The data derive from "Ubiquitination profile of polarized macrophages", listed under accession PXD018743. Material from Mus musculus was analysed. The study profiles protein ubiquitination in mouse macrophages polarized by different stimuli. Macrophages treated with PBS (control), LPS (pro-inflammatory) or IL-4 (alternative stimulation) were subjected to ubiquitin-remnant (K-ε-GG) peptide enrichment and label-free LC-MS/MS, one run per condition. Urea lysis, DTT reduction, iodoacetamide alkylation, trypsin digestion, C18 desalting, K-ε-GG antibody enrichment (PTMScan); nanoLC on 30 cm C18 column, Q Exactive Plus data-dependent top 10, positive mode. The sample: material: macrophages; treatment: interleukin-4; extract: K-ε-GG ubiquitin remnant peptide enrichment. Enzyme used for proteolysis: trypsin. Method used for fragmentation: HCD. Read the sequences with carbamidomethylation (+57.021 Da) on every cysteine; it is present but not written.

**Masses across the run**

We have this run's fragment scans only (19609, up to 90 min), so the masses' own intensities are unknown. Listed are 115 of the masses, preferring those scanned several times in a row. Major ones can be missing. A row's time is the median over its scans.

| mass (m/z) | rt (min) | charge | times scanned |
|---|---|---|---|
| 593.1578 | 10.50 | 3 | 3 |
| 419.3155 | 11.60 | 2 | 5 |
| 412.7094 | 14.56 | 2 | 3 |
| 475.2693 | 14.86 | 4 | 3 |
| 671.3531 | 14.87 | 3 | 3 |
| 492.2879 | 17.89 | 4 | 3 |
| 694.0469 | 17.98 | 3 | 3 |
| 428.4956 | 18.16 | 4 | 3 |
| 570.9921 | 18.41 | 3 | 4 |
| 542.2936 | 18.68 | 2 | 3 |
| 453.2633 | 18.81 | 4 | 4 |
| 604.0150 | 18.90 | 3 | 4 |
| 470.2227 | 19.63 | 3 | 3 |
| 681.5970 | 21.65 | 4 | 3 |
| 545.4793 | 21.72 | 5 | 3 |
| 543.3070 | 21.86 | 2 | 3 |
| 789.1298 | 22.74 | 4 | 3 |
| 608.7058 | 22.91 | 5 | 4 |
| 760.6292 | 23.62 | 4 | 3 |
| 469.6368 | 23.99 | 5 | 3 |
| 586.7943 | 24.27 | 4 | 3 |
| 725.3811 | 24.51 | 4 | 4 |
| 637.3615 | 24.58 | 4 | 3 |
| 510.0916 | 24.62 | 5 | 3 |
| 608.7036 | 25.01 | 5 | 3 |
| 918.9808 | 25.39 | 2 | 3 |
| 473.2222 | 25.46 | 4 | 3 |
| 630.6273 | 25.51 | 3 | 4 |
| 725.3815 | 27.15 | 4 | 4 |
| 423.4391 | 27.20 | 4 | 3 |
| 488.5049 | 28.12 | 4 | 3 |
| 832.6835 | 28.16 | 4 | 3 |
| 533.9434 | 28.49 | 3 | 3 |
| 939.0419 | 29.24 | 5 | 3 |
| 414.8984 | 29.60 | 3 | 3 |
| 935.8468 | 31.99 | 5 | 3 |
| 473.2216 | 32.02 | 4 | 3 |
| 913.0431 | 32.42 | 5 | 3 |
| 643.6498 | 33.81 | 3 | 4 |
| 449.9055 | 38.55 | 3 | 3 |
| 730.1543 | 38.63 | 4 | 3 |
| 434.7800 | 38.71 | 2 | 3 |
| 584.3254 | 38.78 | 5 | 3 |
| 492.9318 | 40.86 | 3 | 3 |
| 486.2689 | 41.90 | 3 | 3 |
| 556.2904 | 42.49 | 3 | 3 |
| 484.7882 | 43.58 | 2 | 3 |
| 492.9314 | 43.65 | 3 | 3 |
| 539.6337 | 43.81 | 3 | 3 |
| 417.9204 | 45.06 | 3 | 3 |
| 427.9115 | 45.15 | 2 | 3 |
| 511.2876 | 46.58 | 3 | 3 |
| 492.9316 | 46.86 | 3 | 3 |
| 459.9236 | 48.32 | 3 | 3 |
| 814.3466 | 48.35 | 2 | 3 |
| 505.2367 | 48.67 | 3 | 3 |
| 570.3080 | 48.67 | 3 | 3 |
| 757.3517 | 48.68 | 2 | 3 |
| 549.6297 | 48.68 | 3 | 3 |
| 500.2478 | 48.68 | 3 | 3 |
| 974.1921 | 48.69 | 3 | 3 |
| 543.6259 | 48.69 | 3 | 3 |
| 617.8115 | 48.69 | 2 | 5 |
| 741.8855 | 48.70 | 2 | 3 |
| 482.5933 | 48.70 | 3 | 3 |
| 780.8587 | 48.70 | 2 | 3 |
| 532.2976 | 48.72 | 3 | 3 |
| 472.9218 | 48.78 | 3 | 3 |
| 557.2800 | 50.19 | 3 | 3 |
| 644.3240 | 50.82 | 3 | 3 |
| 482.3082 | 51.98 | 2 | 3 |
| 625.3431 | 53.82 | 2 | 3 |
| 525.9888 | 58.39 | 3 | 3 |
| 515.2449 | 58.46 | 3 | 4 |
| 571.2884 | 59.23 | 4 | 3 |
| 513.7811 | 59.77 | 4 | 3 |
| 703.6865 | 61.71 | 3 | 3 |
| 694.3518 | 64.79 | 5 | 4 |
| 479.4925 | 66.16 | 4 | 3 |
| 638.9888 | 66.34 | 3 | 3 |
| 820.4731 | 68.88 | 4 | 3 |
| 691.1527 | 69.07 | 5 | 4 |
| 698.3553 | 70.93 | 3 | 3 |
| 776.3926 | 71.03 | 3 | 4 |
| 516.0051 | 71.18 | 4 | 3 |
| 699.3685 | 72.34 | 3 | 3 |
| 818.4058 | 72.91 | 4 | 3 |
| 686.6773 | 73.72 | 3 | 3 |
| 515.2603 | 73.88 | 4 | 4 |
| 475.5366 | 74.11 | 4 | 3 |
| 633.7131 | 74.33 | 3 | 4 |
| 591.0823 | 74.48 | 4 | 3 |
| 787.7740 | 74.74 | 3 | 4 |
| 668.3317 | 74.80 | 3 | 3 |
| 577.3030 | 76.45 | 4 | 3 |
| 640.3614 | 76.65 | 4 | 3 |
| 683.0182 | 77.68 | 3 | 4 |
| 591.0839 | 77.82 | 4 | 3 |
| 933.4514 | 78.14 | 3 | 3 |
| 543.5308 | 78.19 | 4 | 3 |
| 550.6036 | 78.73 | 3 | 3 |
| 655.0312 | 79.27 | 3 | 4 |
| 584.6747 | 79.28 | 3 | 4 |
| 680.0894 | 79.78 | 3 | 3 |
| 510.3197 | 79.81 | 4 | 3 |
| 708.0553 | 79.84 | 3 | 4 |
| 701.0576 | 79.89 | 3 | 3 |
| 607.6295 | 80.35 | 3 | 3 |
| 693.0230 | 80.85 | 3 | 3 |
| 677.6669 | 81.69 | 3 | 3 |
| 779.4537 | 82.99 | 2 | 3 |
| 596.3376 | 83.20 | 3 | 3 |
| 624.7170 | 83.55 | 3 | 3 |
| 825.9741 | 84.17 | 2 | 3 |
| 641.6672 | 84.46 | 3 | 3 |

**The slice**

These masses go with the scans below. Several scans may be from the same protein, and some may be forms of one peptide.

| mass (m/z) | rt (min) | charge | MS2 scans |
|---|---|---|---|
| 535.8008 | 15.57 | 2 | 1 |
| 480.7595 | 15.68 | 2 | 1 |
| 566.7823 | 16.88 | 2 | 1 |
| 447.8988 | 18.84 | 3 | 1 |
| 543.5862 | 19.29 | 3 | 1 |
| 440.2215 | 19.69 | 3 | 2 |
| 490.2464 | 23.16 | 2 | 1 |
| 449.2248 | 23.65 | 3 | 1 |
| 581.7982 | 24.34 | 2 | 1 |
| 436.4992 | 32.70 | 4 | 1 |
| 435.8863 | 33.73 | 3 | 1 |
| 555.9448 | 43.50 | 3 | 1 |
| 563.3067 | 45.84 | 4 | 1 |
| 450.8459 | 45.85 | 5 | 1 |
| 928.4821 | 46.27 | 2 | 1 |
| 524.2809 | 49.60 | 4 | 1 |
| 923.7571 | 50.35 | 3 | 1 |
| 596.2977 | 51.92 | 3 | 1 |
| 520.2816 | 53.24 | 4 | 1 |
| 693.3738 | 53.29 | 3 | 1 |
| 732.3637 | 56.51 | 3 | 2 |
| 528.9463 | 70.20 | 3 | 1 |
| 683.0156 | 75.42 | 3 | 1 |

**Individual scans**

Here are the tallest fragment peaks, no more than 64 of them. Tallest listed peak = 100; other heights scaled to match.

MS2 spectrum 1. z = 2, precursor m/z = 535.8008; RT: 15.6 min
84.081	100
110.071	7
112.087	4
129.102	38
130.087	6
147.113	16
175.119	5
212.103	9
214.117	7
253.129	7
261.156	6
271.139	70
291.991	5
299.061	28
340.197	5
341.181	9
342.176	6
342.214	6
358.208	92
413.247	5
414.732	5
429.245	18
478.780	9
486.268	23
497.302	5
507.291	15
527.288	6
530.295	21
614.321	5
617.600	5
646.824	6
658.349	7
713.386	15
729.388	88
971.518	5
Labelled peaks:
* 147.113 = y1+ +K
* 261.156 = y2+ +N
* 358.208 = y3+ +P
* 429.245 = y4+ +A
* 530.295 = y5+ +T
* 658.349 = y6+ +Q
* 729.388 = y7+ +A
* 971.518 = y8+ +K(gg)
* 486.268 = y8++
* 342.214 = b2+ +VK(gg)
* 413.247 = b3+ +A
* 713.386 = b6+ +QTA
* 129.102 = y1-H2O+
* 130.087 = y1-NH3+
* 340.197 = y3-H2O+
* 341.181 = y3-NH3+
* 527.288 = precursor-NH3++
* 212.103 = internal PN
* 84.081 = immonium K-NH3
Call: VK(gg)AQTAPNK - 0.99

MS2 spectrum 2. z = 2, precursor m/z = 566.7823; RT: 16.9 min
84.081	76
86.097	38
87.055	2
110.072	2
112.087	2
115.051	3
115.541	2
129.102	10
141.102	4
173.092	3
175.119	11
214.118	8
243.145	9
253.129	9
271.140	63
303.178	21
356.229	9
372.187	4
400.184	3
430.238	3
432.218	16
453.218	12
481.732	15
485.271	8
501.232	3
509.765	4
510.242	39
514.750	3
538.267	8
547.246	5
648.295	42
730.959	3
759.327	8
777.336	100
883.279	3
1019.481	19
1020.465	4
Labelled peaks:
* 175.119 = y1+ +R
* 303.178 = y2+ +Q
* 432.218 = y3+ +E
* 547.246 = y4+ +D
* 648.295 = y5+ +T
* 777.336 = y6+ +E
* 1019.481 = y7+ +K(gg)
* 510.242 = y7++
* 356.229 = b2+ +IK(gg)
* 485.271 = b3+ +E
* 759.327 = y6-H2O+
* 501.232 = y7-H2O++
* 372.187 = internal K(gg)E
* 86.097 = immonium L/I
* 112.087 = immonium R-NH3
Call: IK(gg)ETDEQR - 0.99

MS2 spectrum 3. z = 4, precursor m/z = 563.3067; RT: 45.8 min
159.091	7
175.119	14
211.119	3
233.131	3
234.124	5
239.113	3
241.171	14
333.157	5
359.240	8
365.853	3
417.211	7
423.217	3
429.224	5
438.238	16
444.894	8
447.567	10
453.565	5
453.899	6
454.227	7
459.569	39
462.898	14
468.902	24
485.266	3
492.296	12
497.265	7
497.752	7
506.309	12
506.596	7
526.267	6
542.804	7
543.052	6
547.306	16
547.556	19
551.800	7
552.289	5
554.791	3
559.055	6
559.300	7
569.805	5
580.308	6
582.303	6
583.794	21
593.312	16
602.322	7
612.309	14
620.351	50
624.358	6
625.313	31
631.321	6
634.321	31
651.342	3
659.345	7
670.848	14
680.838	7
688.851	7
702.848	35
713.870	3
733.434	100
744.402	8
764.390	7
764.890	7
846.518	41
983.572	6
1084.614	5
Labelled peaks:
* 175.119 = y1+ +R
* 359.240 = y3+ +AL
* 506.309 = y4+ +F
* 620.351 = y5+ +N
* 733.434 = y6+ +L
* 846.518 = y7+ +I
* 983.572 = y8+ +H
* 492.296 = y8++
* 1084.614 = y9+ +T
* 429.224 = b7++
* 497.752 = b8++ +H
* 365.853 = b9+++ +T
* 583.794 = b10++ +A
* 634.321 = b11++ +T
* 423.217 = b11+++
* 702.848 = b12++ +H
* 468.902 = b12+++
* 506.596 = b13+++ +I
* 582.303 = b15+++ +LN
* 631.321 = b16+++ +F
* 625.313 = b11-H2O++
* 547.306 = precursor-CH4SO++++
* 559.055 = precursor-NH3++++
* 211.119 = internal HT-CO
* 239.113 = internal HT
* 333.157 = internal NFA
* 547.556 = precursor-CH4SO++++ iso1
* 559.300 = precursor-NH3++++ iso1
Call: RRPVM(ox)SNHTATHILNFALR - 0.99

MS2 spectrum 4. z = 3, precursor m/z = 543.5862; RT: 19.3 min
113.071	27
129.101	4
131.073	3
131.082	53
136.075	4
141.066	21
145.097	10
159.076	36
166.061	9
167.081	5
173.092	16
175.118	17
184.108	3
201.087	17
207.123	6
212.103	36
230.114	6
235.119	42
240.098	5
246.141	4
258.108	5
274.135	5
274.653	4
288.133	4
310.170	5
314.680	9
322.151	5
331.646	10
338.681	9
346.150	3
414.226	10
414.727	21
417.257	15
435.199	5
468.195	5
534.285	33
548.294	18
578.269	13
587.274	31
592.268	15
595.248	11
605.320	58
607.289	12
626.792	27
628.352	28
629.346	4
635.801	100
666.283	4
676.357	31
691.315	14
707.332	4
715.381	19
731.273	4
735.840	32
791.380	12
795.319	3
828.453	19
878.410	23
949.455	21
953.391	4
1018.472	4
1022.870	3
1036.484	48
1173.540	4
Labelled peaks:
* 175.118 = y1+ +R
* 417.257 = y2+ +K(gg)
* 548.294 = y3+ +M
* 274.653 = y3++
* 605.320 = y4+ +G
* 676.357 = y5+ +A
* 338.681 = y5++
* 791.380 = y6+ +D
* 878.410 = y7+ +S
* 949.455 = y8+ +A
* 1036.484 = y9+ +S
* 1173.540 = y10+ +H
* 587.274 = y10++
* 635.801 = y11++ +P
* 735.840 = y13++ +AE
* 159.076 = b2+ +GT
* 230.114 = b3+ +A
* 953.391 = b10+
* 1018.472 = y9-H2O+
* 578.269 = y10-H2O++
* 626.792 = y11-H2O++
* 691.315 = y12-H2O++
* 141.066 = b2-H2O+
* 212.103 = b3-H2O+
* 288.133 = b6-H2O++
* 331.646 = b7-H2O++
* 468.195 = b10-H2O++
* 131.082 = a2+
* 145.097 = internal TA-CO
* 173.092 = internal TA
* 201.087 = internal AE
* 207.123 = internal PH-CO
* 235.119 = internal PH
* 322.151 = internal PHS
* 435.199 = internal AEPH
* 595.248 = internal PHSASD
Call: GTAEPHSASDAGMK(gg)R - 0.99

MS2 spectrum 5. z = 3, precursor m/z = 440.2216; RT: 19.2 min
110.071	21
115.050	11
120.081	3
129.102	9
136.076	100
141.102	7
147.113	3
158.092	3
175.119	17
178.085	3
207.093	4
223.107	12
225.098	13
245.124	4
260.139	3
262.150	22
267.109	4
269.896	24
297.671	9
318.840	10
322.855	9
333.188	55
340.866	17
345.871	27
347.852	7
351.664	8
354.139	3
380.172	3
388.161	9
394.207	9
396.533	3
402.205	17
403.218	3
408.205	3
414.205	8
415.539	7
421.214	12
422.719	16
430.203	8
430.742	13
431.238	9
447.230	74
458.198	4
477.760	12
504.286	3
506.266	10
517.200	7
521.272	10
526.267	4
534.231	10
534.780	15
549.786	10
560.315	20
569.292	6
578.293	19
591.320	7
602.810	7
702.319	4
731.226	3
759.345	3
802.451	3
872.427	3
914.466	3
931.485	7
Labelled peaks:
* 175.119 = y1+ +R
* 262.150 = y2+ +S
* 333.188 = y3+ +A
* 447.230 = y4+ +N
* 560.315 = y5+ +L
* 802.451 = y6+ +K(gg)
* 931.485 = y7+ +E
* 534.780 = y8++ +H
* 578.293 = y9++ +S
* 388.161 = b3+ +YSH
* 517.200 = b4+ +E
* 759.345 = b5+ +K(gg)
* 380.172 = b5++
* 872.427 = b6+ +L
* 158.092 = y1-NH3+
* 245.124 = y2-NH3+
* 430.203 = y4-NH3+
* 914.466 = y7-NH3+
* 526.267 = y8-NH3++
* 569.292 = y9-H2O++
* 223.107 = a2+
* 225.098 = internal SH
* 267.109 = internal HE
* 354.139 = internal SHE
* 110.071 = immonium H
* 136.076 = immonium Y
Call: YSHEK(gg)LNASR - 0.99

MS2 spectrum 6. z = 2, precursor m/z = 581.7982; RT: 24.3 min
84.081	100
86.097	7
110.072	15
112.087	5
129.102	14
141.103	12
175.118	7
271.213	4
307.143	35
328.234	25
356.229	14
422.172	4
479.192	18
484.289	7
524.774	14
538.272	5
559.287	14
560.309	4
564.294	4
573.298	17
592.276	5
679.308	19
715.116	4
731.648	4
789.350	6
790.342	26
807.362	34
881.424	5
Labelled peaks:
* 307.143 = y2+ +CK
* 422.172 = y3+ +D
* 479.192 = y4+ +G
* 592.276 = y5+ +L
* 679.308 = y6+ +S
* 807.362 = y7+ +Q
* 356.229 = b2+ +K(gg)I
* 484.289 = b3+ +Q
* 129.102 = y1-H2O+
* 789.350 = y7-H2O+
* 790.342 = y7-NH3+
* 328.234 = a2+
* 84.081 = immonium K-NH3
* 86.097 = immonium L/I
Call: K(gg)IQSLGDCK - 0.99

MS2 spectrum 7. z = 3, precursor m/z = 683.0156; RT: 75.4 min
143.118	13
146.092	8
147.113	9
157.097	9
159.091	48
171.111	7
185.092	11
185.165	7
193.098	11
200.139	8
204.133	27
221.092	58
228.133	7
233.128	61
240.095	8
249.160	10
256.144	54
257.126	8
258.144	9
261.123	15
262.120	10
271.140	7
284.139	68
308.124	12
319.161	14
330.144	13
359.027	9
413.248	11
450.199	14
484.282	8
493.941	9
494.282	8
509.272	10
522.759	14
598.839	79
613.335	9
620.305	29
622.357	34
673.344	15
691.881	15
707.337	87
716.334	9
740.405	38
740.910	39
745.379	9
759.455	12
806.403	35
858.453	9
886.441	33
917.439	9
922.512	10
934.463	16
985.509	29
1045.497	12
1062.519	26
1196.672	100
Labelled peaks:
* 147.113 = y1+ +K
* 204.133 = y2+ +G
* 319.161 = y3+ +D
* 450.199 = y4+ +M
* 620.305 = y6+ +GL
* 707.337 = y7+ +S
* 806.403 = y8+ +V
* 934.463 = y9+ +Q
* 1062.519 = y10+ +Q
* 171.111 = b2+ +GL
* 413.248 = b3+ +K(gg)
* 484.282 = b4+ +A
* 886.441 = b7+ +SEW
* 985.509 = b8+ +V
* 917.439 = y9-NH3+
* 1045.497 = y10-NH3+
* 522.759 = y10-H2O++
* 143.118 = a2+
* 258.144 = internal SGL
* 159.091 = immonium W
Call: GLK(gg)ASEWVQQVSGLMDGK - 0.99

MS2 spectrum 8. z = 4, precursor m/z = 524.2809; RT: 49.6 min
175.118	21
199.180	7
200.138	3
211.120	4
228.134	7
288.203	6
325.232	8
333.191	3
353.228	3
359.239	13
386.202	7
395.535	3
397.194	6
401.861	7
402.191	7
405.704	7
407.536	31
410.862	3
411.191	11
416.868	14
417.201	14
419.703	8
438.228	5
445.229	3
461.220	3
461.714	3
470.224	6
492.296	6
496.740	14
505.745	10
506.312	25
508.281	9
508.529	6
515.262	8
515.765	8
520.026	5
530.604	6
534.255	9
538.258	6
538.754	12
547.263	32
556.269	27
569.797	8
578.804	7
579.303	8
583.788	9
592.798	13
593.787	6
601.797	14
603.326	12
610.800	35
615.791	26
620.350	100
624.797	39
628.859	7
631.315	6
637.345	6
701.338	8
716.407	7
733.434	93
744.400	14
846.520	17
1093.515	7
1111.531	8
Relative to scan 3, this peptide measures about 156.10 Da lighter. The peaks in common include that scan's y1+, y3+, y4+, y5+, y6+, y7+ and y8++. Shifted by that mass, divided by the ion's charge: scan 3's b8++ to 419.703 (b7++ here), b10++ to 505.745 (b9++ here), b11++ to 556.269 (b10++ here), b12++ to 624.797 (b11++ here), b12+++ to 416.868 (b11+++ here).
Labelled peaks:
* 175.118 = y1+ +R
* 288.203 = y2+ +L
* 359.239 = y3+ +A
* 506.312 = y4+ +F
* 620.350 = y5+ +N
* 733.434 = y6+ +L
* 846.520 = y7+ +I
* 492.296 = y8++ +H
* 628.859 = y11++ +TAT
* 353.228 = b3+ +RPV
* 701.338 = b6+ +M(ox)SN
* 419.703 = b7++ +H
* 470.224 = b8++ +T
* 505.745 = b9++ +A
* 1111.531 = b10+ +T
* 556.269 = b10++
* 624.797 = b11++ +H
* 416.868 = b11+++
* 603.326 = y5-NH3+
* 716.407 = y6-NH3+
* 637.345 = b6-CH4SO+
* 411.191 = b7-NH3++
* 461.220 = b8-H2O++
* 461.714 = b8-NH3++
* 496.740 = b9-H2O++
* 1093.515 = b10-H2O+
* 547.263 = b10-H2O++
* 615.791 = b11-H2O++
* 325.232 = a3+
* 508.281 = precursor-CH4SO++++
* 520.026 = precursor-NH3++++
* 200.138 = internal LN-CO
* 228.134 = internal LN
* 417.201 = b11+++ iso1
* 508.529 = precursor-CH4SO++++ iso1
Call: RPVM(ox)SNHTATHILNFALR - 0.99

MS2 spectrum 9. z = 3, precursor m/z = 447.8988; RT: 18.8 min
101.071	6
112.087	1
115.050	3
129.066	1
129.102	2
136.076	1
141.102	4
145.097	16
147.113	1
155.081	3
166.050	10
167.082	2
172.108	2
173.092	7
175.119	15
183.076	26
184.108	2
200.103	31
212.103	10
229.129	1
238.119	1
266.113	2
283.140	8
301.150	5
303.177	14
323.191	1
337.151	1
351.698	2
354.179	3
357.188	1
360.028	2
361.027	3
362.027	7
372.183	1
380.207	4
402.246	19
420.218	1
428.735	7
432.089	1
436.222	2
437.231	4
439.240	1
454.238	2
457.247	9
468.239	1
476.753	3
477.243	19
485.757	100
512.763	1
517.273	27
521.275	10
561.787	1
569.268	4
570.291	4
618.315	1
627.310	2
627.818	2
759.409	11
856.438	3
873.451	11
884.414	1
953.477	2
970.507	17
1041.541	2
Labelled peaks:
* 175.119 = y1+ +R
* 303.177 = y2+ +Q
* 402.246 = y3+ +V
* 517.273 = y4+ +D
* 759.409 = y5+ +K(gg)
* 380.207 = y5++
* 873.451 = y6+ +N
* 437.231 = y6++
* 970.507 = y7+ +P
* 485.757 = y7++
* 1041.541 = y8+ +A
* 521.275 = y8++
* 200.103 = b2+ +AQ
* 301.150 = b3+ +T
* 372.183 = b4+ +A
* 953.477 = y7-NH3+
* 476.753 = y7-H2O++
* 477.243 = y7-NH3++
* 512.763 = y8-NH3++
* 627.310 = y10-NH3++
* 183.076 = b2-NH3+
* 283.140 = b3-H2O+
* 354.179 = b4-H2O+
* 172.108 = a2+
* 145.097 = internal TA-CO
* 155.081 = internal TA-H2O
* 173.092 = internal TA
* 184.108 = internal PN-CO
* 212.103 = internal PN
* 357.188 = internal NK(gg)
* 454.238 = internal PNK(gg)
* 569.268 = internal PNK(gg)D
* 101.071 = immonium Q
* 112.087 = immonium R-NH3
Call: AQTAPNK(gg)DVQR - 0.99

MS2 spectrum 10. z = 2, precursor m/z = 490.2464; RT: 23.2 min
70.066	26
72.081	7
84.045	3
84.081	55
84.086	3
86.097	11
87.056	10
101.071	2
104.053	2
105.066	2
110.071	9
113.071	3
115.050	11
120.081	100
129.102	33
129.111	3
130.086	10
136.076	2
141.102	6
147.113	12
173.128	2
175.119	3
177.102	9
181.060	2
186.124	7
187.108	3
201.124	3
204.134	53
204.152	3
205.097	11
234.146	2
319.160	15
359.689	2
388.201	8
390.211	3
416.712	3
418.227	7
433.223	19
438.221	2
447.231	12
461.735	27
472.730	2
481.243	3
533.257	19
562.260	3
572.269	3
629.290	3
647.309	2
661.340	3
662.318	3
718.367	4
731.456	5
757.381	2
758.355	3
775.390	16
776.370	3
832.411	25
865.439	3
Labelled peaks:
* 147.113 = y1+ +K
* 204.134 = y2+ +G
* 319.160 = y3+ +D
* 418.227 = y4+ +V
* 533.257 = y5+ +D
* 775.390 = y6+ +K(gg)
* 388.201 = y6++
* 832.411 = y7+ +G
* 416.712 = y7++
* 205.097 = b2+ +FG
* 447.231 = b3+ +K(gg)
* 562.260 = b4+ +D
* 661.340 = b5+ +V
* 129.102 = y1-H2O+
* 130.086 = y1-NH3+
* 186.124 = y2-H2O+
* 187.108 = y2-NH3+
* 757.381 = y6-H2O+
* 758.355 = b6-H2O+
* 177.102 = a2+
* 481.243 = precursor-H2O++
* 572.269 = internal K(gg)DVD
* 72.081 = immonium V
* 84.081 = immonium K-NH3
* 120.081 = immonium F
Call: FGK(gg)DVDGK - 0.99

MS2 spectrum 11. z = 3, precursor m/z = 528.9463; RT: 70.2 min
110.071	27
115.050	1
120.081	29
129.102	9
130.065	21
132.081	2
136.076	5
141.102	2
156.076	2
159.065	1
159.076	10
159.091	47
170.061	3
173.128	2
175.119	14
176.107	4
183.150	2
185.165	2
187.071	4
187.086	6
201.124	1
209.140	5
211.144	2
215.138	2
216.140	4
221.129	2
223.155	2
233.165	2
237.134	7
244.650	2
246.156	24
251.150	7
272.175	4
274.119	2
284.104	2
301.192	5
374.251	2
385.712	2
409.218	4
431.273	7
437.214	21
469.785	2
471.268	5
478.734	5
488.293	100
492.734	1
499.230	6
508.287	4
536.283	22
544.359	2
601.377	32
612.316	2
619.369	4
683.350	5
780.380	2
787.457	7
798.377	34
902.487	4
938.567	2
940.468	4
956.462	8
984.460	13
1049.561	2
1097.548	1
Labelled peaks:
* 175.119 = y1+ +R
* 246.156 = y2+ +A
* 488.293 = y3+ +K(gg)
* 244.650 = y3++
* 601.377 = y4+ +I
* 301.192 = y4++
* 787.457 = y5+ +W
* 902.487 = y6+ +D
* 1049.561 = y7+ +F
* 187.071 = b2+ +DA
* 437.214 = b4+ +LH
* 536.283 = b5+ +V
* 683.350 = b6+ +F
* 798.377 = b7+ +D
* 984.460 = b8+ +W
* 492.734 = b8++
* 1097.548 = b9+ +I
* 471.268 = y3-NH3+
* 159.076 = a2+
* 409.218 = a4+
* 508.287 = a5+
* 956.462 = a8+
* 209.140 = internal HV-CO
* 223.155 = internal LH-CO
* 237.134 = internal HV
* 251.150 = internal LH
* 499.230 = internal HVFD
* 110.071 = immonium H
* 120.081 = immonium F
* 159.091 = immonium W
Call: DALHVFDWIK(gg)AR - 0.99

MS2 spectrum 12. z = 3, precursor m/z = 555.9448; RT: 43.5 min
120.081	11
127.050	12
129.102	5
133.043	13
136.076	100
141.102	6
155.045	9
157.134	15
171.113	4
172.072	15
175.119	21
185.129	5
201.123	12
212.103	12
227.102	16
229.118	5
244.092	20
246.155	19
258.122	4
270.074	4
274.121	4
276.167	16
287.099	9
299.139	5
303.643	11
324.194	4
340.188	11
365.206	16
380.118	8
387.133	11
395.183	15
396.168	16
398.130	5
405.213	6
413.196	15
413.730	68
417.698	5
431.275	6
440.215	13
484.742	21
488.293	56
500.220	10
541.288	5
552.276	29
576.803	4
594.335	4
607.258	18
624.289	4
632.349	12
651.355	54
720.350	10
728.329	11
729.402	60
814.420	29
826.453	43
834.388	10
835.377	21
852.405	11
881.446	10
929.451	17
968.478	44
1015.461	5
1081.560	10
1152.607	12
Labelled peaks:
* 175.119 = y1+ +R
* 276.167 = y2+ +T
* 405.213 = y3+ +E
* 552.276 = y4+ +F
* 881.446 = y6+ +SK(gg)
* 968.478 = y7+ +S
* 484.742 = y7++
* 1081.560 = y8+ +I
* 541.288 = y8++
* 1152.607 = y9+ +A
* 576.803 = y9++
* 172.072 = b2+ +GN
* 287.099 = b3+ +D
* 155.045 = b2-NH3+
* 270.074 = b3-NH3+
* 398.130 = b4-NH3+
* 120.081 = immonium F
Call: GNDQVAISSK(gg)FETR - 0.99

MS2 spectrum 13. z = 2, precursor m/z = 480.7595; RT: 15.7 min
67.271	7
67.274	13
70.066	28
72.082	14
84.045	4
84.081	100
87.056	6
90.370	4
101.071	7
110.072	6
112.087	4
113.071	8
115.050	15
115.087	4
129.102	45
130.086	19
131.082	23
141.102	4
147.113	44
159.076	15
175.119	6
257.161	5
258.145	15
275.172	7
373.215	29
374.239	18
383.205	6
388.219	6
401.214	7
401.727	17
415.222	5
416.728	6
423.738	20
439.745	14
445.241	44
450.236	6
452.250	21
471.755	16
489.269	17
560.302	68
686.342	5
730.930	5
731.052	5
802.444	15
Labelled peaks:
* 147.113 = y1+ +K
* 275.172 = y2+ +Q
* 374.239 = y3+ +V
* 489.269 = y4+ +D
* 560.302 = y5+ +A
* 802.444 = y6+ +K(gg)
* 401.727 = y6++
* 445.241 = y7++ +S
* 159.076 = b2+ +AS
* 401.214 = b3+ +K(gg)
* 686.342 = b6+ +ADV
* 129.102 = y1-H2O+
* 130.086 = y1-NH3+
* 257.161 = y2-H2O+
* 258.145 = y2-NH3+
* 383.205 = b3-H2O+
* 131.082 = a2+
* 373.215 = a3+
* 471.755 = precursor-H2O++
* 72.082 = immonium V
* 84.045 = immonium Q-NH3
* 84.081 = immonium K-NH3
* 101.071 = immonium Q
Call: ASK(gg)ADVQK - 0.99

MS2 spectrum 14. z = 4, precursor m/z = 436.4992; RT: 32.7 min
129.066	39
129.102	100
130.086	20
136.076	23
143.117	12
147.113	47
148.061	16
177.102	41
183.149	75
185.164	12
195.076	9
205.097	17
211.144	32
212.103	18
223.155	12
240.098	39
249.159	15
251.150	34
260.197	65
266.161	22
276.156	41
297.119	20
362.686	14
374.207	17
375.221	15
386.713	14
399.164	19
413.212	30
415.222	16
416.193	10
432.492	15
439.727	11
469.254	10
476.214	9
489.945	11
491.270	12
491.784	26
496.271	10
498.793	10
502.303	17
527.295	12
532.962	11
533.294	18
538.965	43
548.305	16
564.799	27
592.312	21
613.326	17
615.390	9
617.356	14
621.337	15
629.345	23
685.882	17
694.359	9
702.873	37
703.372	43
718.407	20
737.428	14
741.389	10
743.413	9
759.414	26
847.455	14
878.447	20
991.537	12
Labelled peaks:
* 148.061 = y1+ +E
* 276.156 = y2+ +K
* 413.212 = y3+ +H
* 613.326 = y5+ +SL
* 741.389 = y6+ +Q
* 878.447 = y7+ +H
* 439.727 = y7++
* 991.537 = y8+ +L
* 496.271 = y8++
* 564.799 = y9++ +H
* 621.337 = y10++ +L
* 702.873 = y11++ +Y
* 759.414 = y12++ +L
* 538.965 = y13+++ +P
* 502.303 = b4+
* 615.390 = b5+ +L
* 489.945 = b12+++
* 362.686 = y6-NH3++
* 694.359 = y11-NH3++
* 374.207 = internal PLY
* 527.295 = internal LYLH
* 136.076 = immonium Y
* 703.372 = y11++ iso1
Call: KPLYLHLHQSLHKE - 0.99

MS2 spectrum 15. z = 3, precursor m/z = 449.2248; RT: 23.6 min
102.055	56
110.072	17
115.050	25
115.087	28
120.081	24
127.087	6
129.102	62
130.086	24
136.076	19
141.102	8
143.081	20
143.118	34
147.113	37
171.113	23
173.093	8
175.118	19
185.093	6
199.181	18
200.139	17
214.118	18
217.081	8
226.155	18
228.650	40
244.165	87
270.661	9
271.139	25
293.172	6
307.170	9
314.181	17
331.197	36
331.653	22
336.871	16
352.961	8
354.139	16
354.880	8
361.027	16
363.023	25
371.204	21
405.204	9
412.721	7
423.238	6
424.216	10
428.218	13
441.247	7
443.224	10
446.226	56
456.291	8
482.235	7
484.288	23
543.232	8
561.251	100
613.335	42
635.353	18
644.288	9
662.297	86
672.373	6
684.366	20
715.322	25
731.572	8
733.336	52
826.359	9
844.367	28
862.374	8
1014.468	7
Labelled peaks:
* 147.113 = y1+ +K
* 244.165 = y2+ +P
* 331.197 = y3+ +S
* 446.226 = y4+ +D
* 561.251 = y5+ +D
* 662.297 = y6+ +T
* 331.653 = y6++
* 733.336 = y7+ +A
* 862.374 = y8+ +E
* 314.181 = b2+ +AK(gg)
* 371.204 = b3+ +G
* 484.288 = b4+ +L
* 613.335 = b5+ +E
* 307.170 = b5++
* 684.366 = b6+ +A
* 129.102 = y1-H2O+
* 130.086 = y1-NH3+
* 226.155 = y2-H2O+
* 428.218 = y4-H2O+
* 644.288 = y6-H2O+
* 715.322 = y7-H2O+
* 844.367 = y8-H2O+
* 1014.468 = y10-H2O+
* 456.291 = a4+
* 443.224 = precursor-H2O+++
* 143.118 = internal GL-CO
* 171.113 = internal GL
* 173.093 = internal AT
* 185.093 = internal SP
* 217.081 = internal TD
* 102.055 = immonium E
Call: AK(gg)GLEATDDSPK - 0.99

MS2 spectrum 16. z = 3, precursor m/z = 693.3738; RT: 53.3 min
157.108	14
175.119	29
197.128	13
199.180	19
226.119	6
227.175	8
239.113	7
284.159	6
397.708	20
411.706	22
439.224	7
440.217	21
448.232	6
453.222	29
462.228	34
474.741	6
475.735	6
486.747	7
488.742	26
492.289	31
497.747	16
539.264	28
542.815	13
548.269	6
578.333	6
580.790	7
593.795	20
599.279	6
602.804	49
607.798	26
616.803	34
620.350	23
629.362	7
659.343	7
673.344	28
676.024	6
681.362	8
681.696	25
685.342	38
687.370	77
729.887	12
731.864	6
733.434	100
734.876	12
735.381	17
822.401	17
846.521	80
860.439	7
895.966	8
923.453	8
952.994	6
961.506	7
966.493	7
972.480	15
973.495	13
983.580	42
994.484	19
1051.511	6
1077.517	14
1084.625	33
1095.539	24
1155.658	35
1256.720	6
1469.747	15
Relative to scan 8, the neutral mass is about 15.99 Da lighter. Recurring here: scan 8's y1+, y5+, y6+, y7+ and y8++. Shifted by that mass, divided by the ion's charge: that scan's b6+ to 685.342, b7++ to 411.706, b8++ to 462.228, b9++ to 497.747, b10+ to 1095.539.
Labelled peaks:
* 175.119 = y1+ +R
* 620.350 = y5+
* 733.434 = y6+ +L
* 846.521 = y7+ +I
* 983.580 = y8+ +H
* 492.289 = y8++
* 1084.625 = y9+ +T
* 542.815 = y9++
* 1155.658 = y10+ +A
* 578.333 = y10++
* 1256.720 = y11+ +T
* 961.506 = y17++
* 685.342 = b6+
* 822.401 = b7+ +H
* 411.706 = b7++
* 923.453 = b8+ +T
* 462.228 = b8++
* 994.484 = b9+ +A
* 497.747 = b9++
* 1095.539 = b10+ +T
* 548.269 = b10++
* 616.803 = b11++ +H
* 673.344 = b12++ +I
* 729.887 = b13++ +L
* 860.439 = b15++ +NF
* 895.966 = b16++ +A
* 157.108 = y1-H2O+
* 952.994 = y17-NH3++
* 453.222 = b8-H2O++
* 488.742 = b9-H2O++
* 1077.517 = b10-H2O+
* 539.264 = b10-H2O++
* 607.798 = b11-H2O++
* 966.493 = a9+
* 687.370 = precursor-H2O+++
* 197.128 = internal PV
* 199.180 = internal IL-CO
* 227.175 = internal IL
* 239.113 = internal HT
Call: RPVMSNHTATHILNFALR - 0.99

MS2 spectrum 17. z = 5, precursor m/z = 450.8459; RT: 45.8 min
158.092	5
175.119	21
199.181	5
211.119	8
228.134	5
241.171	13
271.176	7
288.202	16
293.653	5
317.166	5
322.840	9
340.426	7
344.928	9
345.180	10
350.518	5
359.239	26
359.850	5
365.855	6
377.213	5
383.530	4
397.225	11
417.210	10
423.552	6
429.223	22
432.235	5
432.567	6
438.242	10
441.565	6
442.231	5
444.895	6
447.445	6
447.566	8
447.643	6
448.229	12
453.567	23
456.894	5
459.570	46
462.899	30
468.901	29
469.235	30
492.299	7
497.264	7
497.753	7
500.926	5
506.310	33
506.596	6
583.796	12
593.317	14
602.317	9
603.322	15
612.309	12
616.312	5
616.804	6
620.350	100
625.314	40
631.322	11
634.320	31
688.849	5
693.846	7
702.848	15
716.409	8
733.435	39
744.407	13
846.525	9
The same neutral mass as scan 3, at another charge and at about the same time. The peaks in common include that scan's b13+++, b16+++, y1+, y3+, y4+, y5+, y6+ and y7+.
Labelled peaks:
* 175.119 = y1+ +R
* 288.202 = y2+ +L
* 359.239 = y3+ +A
* 506.310 = y4+ +F
* 620.350 = y5+ +N
* 733.435 = y6+ +L
* 846.525 = y7+ +I
* 429.223 = b7++
* 497.753 = b8++ +H
* 365.855 = b9+++ +T
* 583.796 = b10++ +A
* 634.320 = b11++ +T
* 702.848 = b12++ +H
* 468.901 = b12+++
* 506.596 = b13+++ +I
* 631.322 = b16+++ +LNF
* 158.092 = y1-NH3+
* 271.176 = y2-NH3+
* 603.322 = y5-NH3+
* 716.409 = y6-NH3+
* 625.314 = b11-H2O++
* 693.846 = b12-H2O++
* 447.445 = precursor-NH3^5
* 228.134 = internal LN
* 447.643 = precursor-NH3^5 iso1
* 469.235 = b12+++ iso1
Call: RRPVM(ox)SNHTATHILNFALR - 0.99

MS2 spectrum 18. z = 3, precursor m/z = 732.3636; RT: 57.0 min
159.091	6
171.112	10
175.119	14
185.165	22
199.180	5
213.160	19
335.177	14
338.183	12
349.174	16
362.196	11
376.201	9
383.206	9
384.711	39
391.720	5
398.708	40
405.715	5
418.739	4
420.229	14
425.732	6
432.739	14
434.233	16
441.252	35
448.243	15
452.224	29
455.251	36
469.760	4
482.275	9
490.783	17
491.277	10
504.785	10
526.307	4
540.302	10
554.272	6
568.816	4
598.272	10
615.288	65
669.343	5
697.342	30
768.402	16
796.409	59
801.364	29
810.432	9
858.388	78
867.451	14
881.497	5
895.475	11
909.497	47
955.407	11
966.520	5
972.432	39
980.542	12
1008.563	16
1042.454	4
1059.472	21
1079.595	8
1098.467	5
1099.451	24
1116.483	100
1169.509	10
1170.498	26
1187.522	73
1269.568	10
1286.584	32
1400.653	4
Labelled peaks: none made
Call: no confident match

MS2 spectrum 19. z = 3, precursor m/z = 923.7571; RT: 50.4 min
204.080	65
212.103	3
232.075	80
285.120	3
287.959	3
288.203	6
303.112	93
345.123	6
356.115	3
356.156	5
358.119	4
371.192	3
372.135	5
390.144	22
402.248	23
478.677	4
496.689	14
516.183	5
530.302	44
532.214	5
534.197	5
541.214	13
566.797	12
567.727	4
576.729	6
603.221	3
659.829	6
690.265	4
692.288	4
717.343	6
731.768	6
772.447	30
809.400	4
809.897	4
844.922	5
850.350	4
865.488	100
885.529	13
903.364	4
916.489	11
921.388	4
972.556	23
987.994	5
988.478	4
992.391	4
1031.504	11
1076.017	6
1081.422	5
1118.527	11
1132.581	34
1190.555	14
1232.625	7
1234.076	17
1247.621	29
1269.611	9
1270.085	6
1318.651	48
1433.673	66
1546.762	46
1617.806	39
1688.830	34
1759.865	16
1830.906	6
Labelled peaks:
* 288.203 = y2+ +LR
* 402.248 = y3+ +N
* 530.302 = y4+ +Q
* 772.447 = y5+ +K(gg)
* 885.529 = y6+ +L
* 972.556 = y7+ +S
* 1132.581 = y8+ +C
* 566.797 = y8++
* 1247.621 = y9+ +D
* 1318.651 = y10+ +A
* 659.829 = y10++
* 1433.673 = y11+ +D
* 717.343 = y11++
* 1546.762 = y12+ +L
* 1617.806 = y13+ +A
* 809.400 = y13++
* 1688.830 = y14+ +A
* 844.922 = y14++
* 1759.865 = y15+ +A
* 1830.906 = y16+ +A
* 987.994 = y18++ +GS
* 1031.504 = y19++ +S
* 1118.527 = y21++ +SS
* 1190.555 = y23++ +GS
* 1234.076 = y24++ +S
* 1269.611 = y25++ +A
* 232.075 = b2+ +CA
* 303.112 = b3+ +A
* 390.144 = b4+ +S
* 534.197 = b6+ +GS
* 1081.422 = b13+
* 372.135 = b4-H2O+
* 516.183 = b6-H2O+
* 603.221 = b7-H2O+
* 204.080 = a2+
* 371.192 = internal AALD
* 809.897 = y13++ iso1
Call: CAASGSSSSGSAAAALDADCSLK(gg)QNLR - 0.99

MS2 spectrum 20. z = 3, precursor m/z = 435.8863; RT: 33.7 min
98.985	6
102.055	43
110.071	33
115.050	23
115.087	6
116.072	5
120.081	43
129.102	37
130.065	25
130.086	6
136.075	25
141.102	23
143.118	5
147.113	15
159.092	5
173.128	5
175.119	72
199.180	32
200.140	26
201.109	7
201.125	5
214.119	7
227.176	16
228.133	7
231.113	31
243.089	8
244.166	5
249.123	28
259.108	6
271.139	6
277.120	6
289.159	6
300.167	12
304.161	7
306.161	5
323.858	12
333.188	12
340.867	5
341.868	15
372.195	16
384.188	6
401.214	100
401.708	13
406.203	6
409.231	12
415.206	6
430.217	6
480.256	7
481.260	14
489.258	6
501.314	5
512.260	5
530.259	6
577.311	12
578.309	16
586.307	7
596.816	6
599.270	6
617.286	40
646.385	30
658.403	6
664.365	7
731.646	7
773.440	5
Labelled peaks:
* 175.119 = y1+ +R
* 304.161 = y2+ +E
* 401.214 = y3+ +P
* 201.109 = y3++
* 530.259 = y4+ +E
* 617.286 = y5+ +S
* 430.217 = y6++ +K(gg)
* 277.120 = b2+ +EF
* 384.188 = y3-NH3+
* 599.270 = y5-H2O+
* 259.108 = b2-H2O+
* 372.195 = b3-H2O+
* 102.055 = a1+
* 249.123 = a2+
* 120.081 = immonium F
Call: EFLGK(gg)SEPER - 0.98

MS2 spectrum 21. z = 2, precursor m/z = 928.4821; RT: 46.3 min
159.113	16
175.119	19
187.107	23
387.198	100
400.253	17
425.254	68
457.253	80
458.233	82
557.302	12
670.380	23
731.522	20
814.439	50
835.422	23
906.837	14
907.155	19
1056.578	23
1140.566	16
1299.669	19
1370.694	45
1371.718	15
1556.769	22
Labelled peaks:
* 175.119 = y1+ +R
* 387.198 = y3+ +PD
* 458.233 = y4+ +A
* 670.380 = y6+ +LV
* 814.439 = y8+ +GS
* 1056.578 = y9+ +K(gg)
* 1370.694 = y12+ +ADQ
* 1556.769 = y14+ +GE
* 835.422 = y15++ +L
* 187.107 = b2+ +SV
* 557.302 = b6+
* 1299.669 = b12+
* 159.113 = a2+
Call: SVLGEADQK(gg)GSLVAPDR - 0.99

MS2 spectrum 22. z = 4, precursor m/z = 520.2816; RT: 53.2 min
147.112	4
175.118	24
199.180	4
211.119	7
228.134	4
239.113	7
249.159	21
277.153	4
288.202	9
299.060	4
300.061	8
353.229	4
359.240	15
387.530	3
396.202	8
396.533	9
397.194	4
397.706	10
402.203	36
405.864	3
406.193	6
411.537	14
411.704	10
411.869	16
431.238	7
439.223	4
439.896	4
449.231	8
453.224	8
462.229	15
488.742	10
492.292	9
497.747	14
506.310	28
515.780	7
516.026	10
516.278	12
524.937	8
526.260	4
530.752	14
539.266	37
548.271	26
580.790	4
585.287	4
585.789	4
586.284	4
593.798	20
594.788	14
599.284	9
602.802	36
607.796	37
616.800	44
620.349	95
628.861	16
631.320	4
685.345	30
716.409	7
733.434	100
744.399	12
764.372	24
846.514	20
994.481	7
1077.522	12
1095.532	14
The same neutral mass as scan 16, in a different charge state and at about the same time. Shared peaks include that scan's b10+, b10++, b11++, y1+, y5+, y6+, y7+ and y8++.
Labelled peaks:
* 175.118 = y1+ +R
* 288.202 = y2+ +L
* 359.240 = y3+ +A
* 506.310 = y4+ +F
* 620.349 = y5+ +N
* 733.434 = y6+ +L
* 846.514 = y7+ +I
* 492.292 = y8++ +H
* 628.861 = y11++ +TAT
* 353.229 = b3+ +RPV
* 685.345 = b6+ +MSN
* 411.704 = b7++ +H
* 462.229 = b8++ +T
* 994.481 = b9+ +A
* 497.747 = b9++
* 1095.532 = b10+ +T
* 548.271 = b10++
* 616.800 = b11++ +H
* 411.537 = b11+++
* 449.231 = b12+++ +I
* 524.937 = b14+++ +LN
* 716.409 = y6-NH3+
* 453.224 = b8-H2O++
* 488.742 = b9-H2O++
* 1077.522 = b10-H2O+
* 539.266 = b10-H2O++
* 607.796 = b11-H2O++
* 515.780 = precursor-H2O++++
* 516.026 = precursor-NH3++++
* 211.119 = internal HT-CO
* 228.134 = internal LN
* 239.113 = internal HT
* 411.869 = b11+++ iso1
* 516.278 = precursor-NH3++++ iso1
Call: RPVMSNHTATHILNFALR - 0.99

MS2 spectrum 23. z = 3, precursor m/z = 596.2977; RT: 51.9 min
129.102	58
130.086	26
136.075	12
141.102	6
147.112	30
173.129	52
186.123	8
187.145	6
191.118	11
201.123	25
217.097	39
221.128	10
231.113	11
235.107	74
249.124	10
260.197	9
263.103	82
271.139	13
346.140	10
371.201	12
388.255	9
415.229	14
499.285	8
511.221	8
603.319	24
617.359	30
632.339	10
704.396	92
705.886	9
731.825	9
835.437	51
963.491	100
Labelled peaks:
* 147.112 = y1+ +K
* 260.197 = y2+ +I
* 388.255 = y3+ +Q
* 617.359 = y5+ +TQ
* 704.396 = y6+ +S
* 835.437 = y7+ +M
* 963.491 = y9+ +GA
* 603.319 = y10++ +K(gg)
* 263.103 = b2+ +FD
* 511.221 = b4+ +FT
* 129.102 = y1-H2O+
* 130.086 = y1-NH3+
* 499.285 = y4-NH3+
* 235.107 = a2+
* 221.128 = internal FT-CO
* 231.113 = internal FT-H2O
* 249.124 = internal FT
* 371.201 = internal AK(gg)G
* 415.229 = internal TAK(gg)
Call: FDFTAK(gg)GAMSTQQIK - 0.99

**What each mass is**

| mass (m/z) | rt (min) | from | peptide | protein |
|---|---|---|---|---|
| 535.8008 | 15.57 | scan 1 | VK(gg)AQTAPNK | Aars1 |
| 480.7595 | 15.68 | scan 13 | ASK(gg)ADVQK | Aars1 |
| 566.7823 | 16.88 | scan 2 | IK(gg)ETDEQR | Ercc2 |
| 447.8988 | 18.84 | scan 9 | AQTAPNK(gg)DVQR | Aars1 |
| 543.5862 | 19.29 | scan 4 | GTAEPHSASDAGMK(gg)R | Abhd12 |
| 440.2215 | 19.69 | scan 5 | YSHEK(gg)LNASR | Aars1 |
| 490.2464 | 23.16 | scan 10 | FGK(gg)DVDGK | Ercc2 |
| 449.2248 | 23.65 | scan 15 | AK(gg)GLEATDDSPK | Aars1 |
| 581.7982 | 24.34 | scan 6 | K(gg)IQSLGDCK | Aars1 |
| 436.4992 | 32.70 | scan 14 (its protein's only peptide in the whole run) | KPLYLHLHQSLHKE | Aida (rests on one peptide) |
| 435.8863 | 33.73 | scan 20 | EFLGK(gg)SEPER | Abhd12 |
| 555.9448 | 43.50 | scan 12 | GNDQVAISSK(gg)FETR | Ercc2 |
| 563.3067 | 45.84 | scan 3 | RRPVM(ox)SNHTATHILNFALR | Aars1 |
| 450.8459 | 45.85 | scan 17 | RRPVM(ox)SNHTATHILNFALR | Aars1 |
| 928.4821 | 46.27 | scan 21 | SVLGEADQK(gg)GSLVAPDR | Aars1 |
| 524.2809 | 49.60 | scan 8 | RPVM(ox)SNHTATHILNFALR | Aars1 |
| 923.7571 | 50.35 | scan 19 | CAASGSSSSGSAAAALDADCSLK(gg)QNLR | Abhd12 |
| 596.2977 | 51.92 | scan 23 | FDFTAK(gg)GAMSTQQIK | Aars1 |
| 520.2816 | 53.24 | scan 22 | RPVMSNHTATHILNFALR | Aars1 |
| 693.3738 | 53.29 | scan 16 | RPVMSNHTATHILNFALR | Aars1 |
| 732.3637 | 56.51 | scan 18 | unknown | - |
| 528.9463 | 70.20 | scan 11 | DALHVFDWIK(gg)AR | Abhd12 |
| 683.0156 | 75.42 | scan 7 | GLK(gg)ASEWVQQVSGLMDGK | Aars1 |

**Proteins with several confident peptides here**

- Scans 1, 3, 5, 6, 7, 8, 9, 13, 15, 16, 17, 21, 22 and 23: 11 peptides of Alanine--tRNA ligase, cytoplasmic (Aars1, Q8BGQ7). These scans cover residues 334-343, 396-404, 475-486, 598-633, 636-650, 781-793, 832-839 and 913-930 of its 968 residues.
- Scans 2, 10 and 12: 3 peptides of General transcription and DNA repair factor IIH helicase subunit XPD (Ercc2, O08811). These scans cover residues 126-133, 273-280 and 498-511 of its 760 residues.
- Scans 4, 11, 19 and 20: 4 peptides of Lysophosphatidylserine lipase ABHD12 (Abhd12, Q99LR1). These scans cover residues 15-41, 46-60, 223-234 and 387-396 of its 398 residues.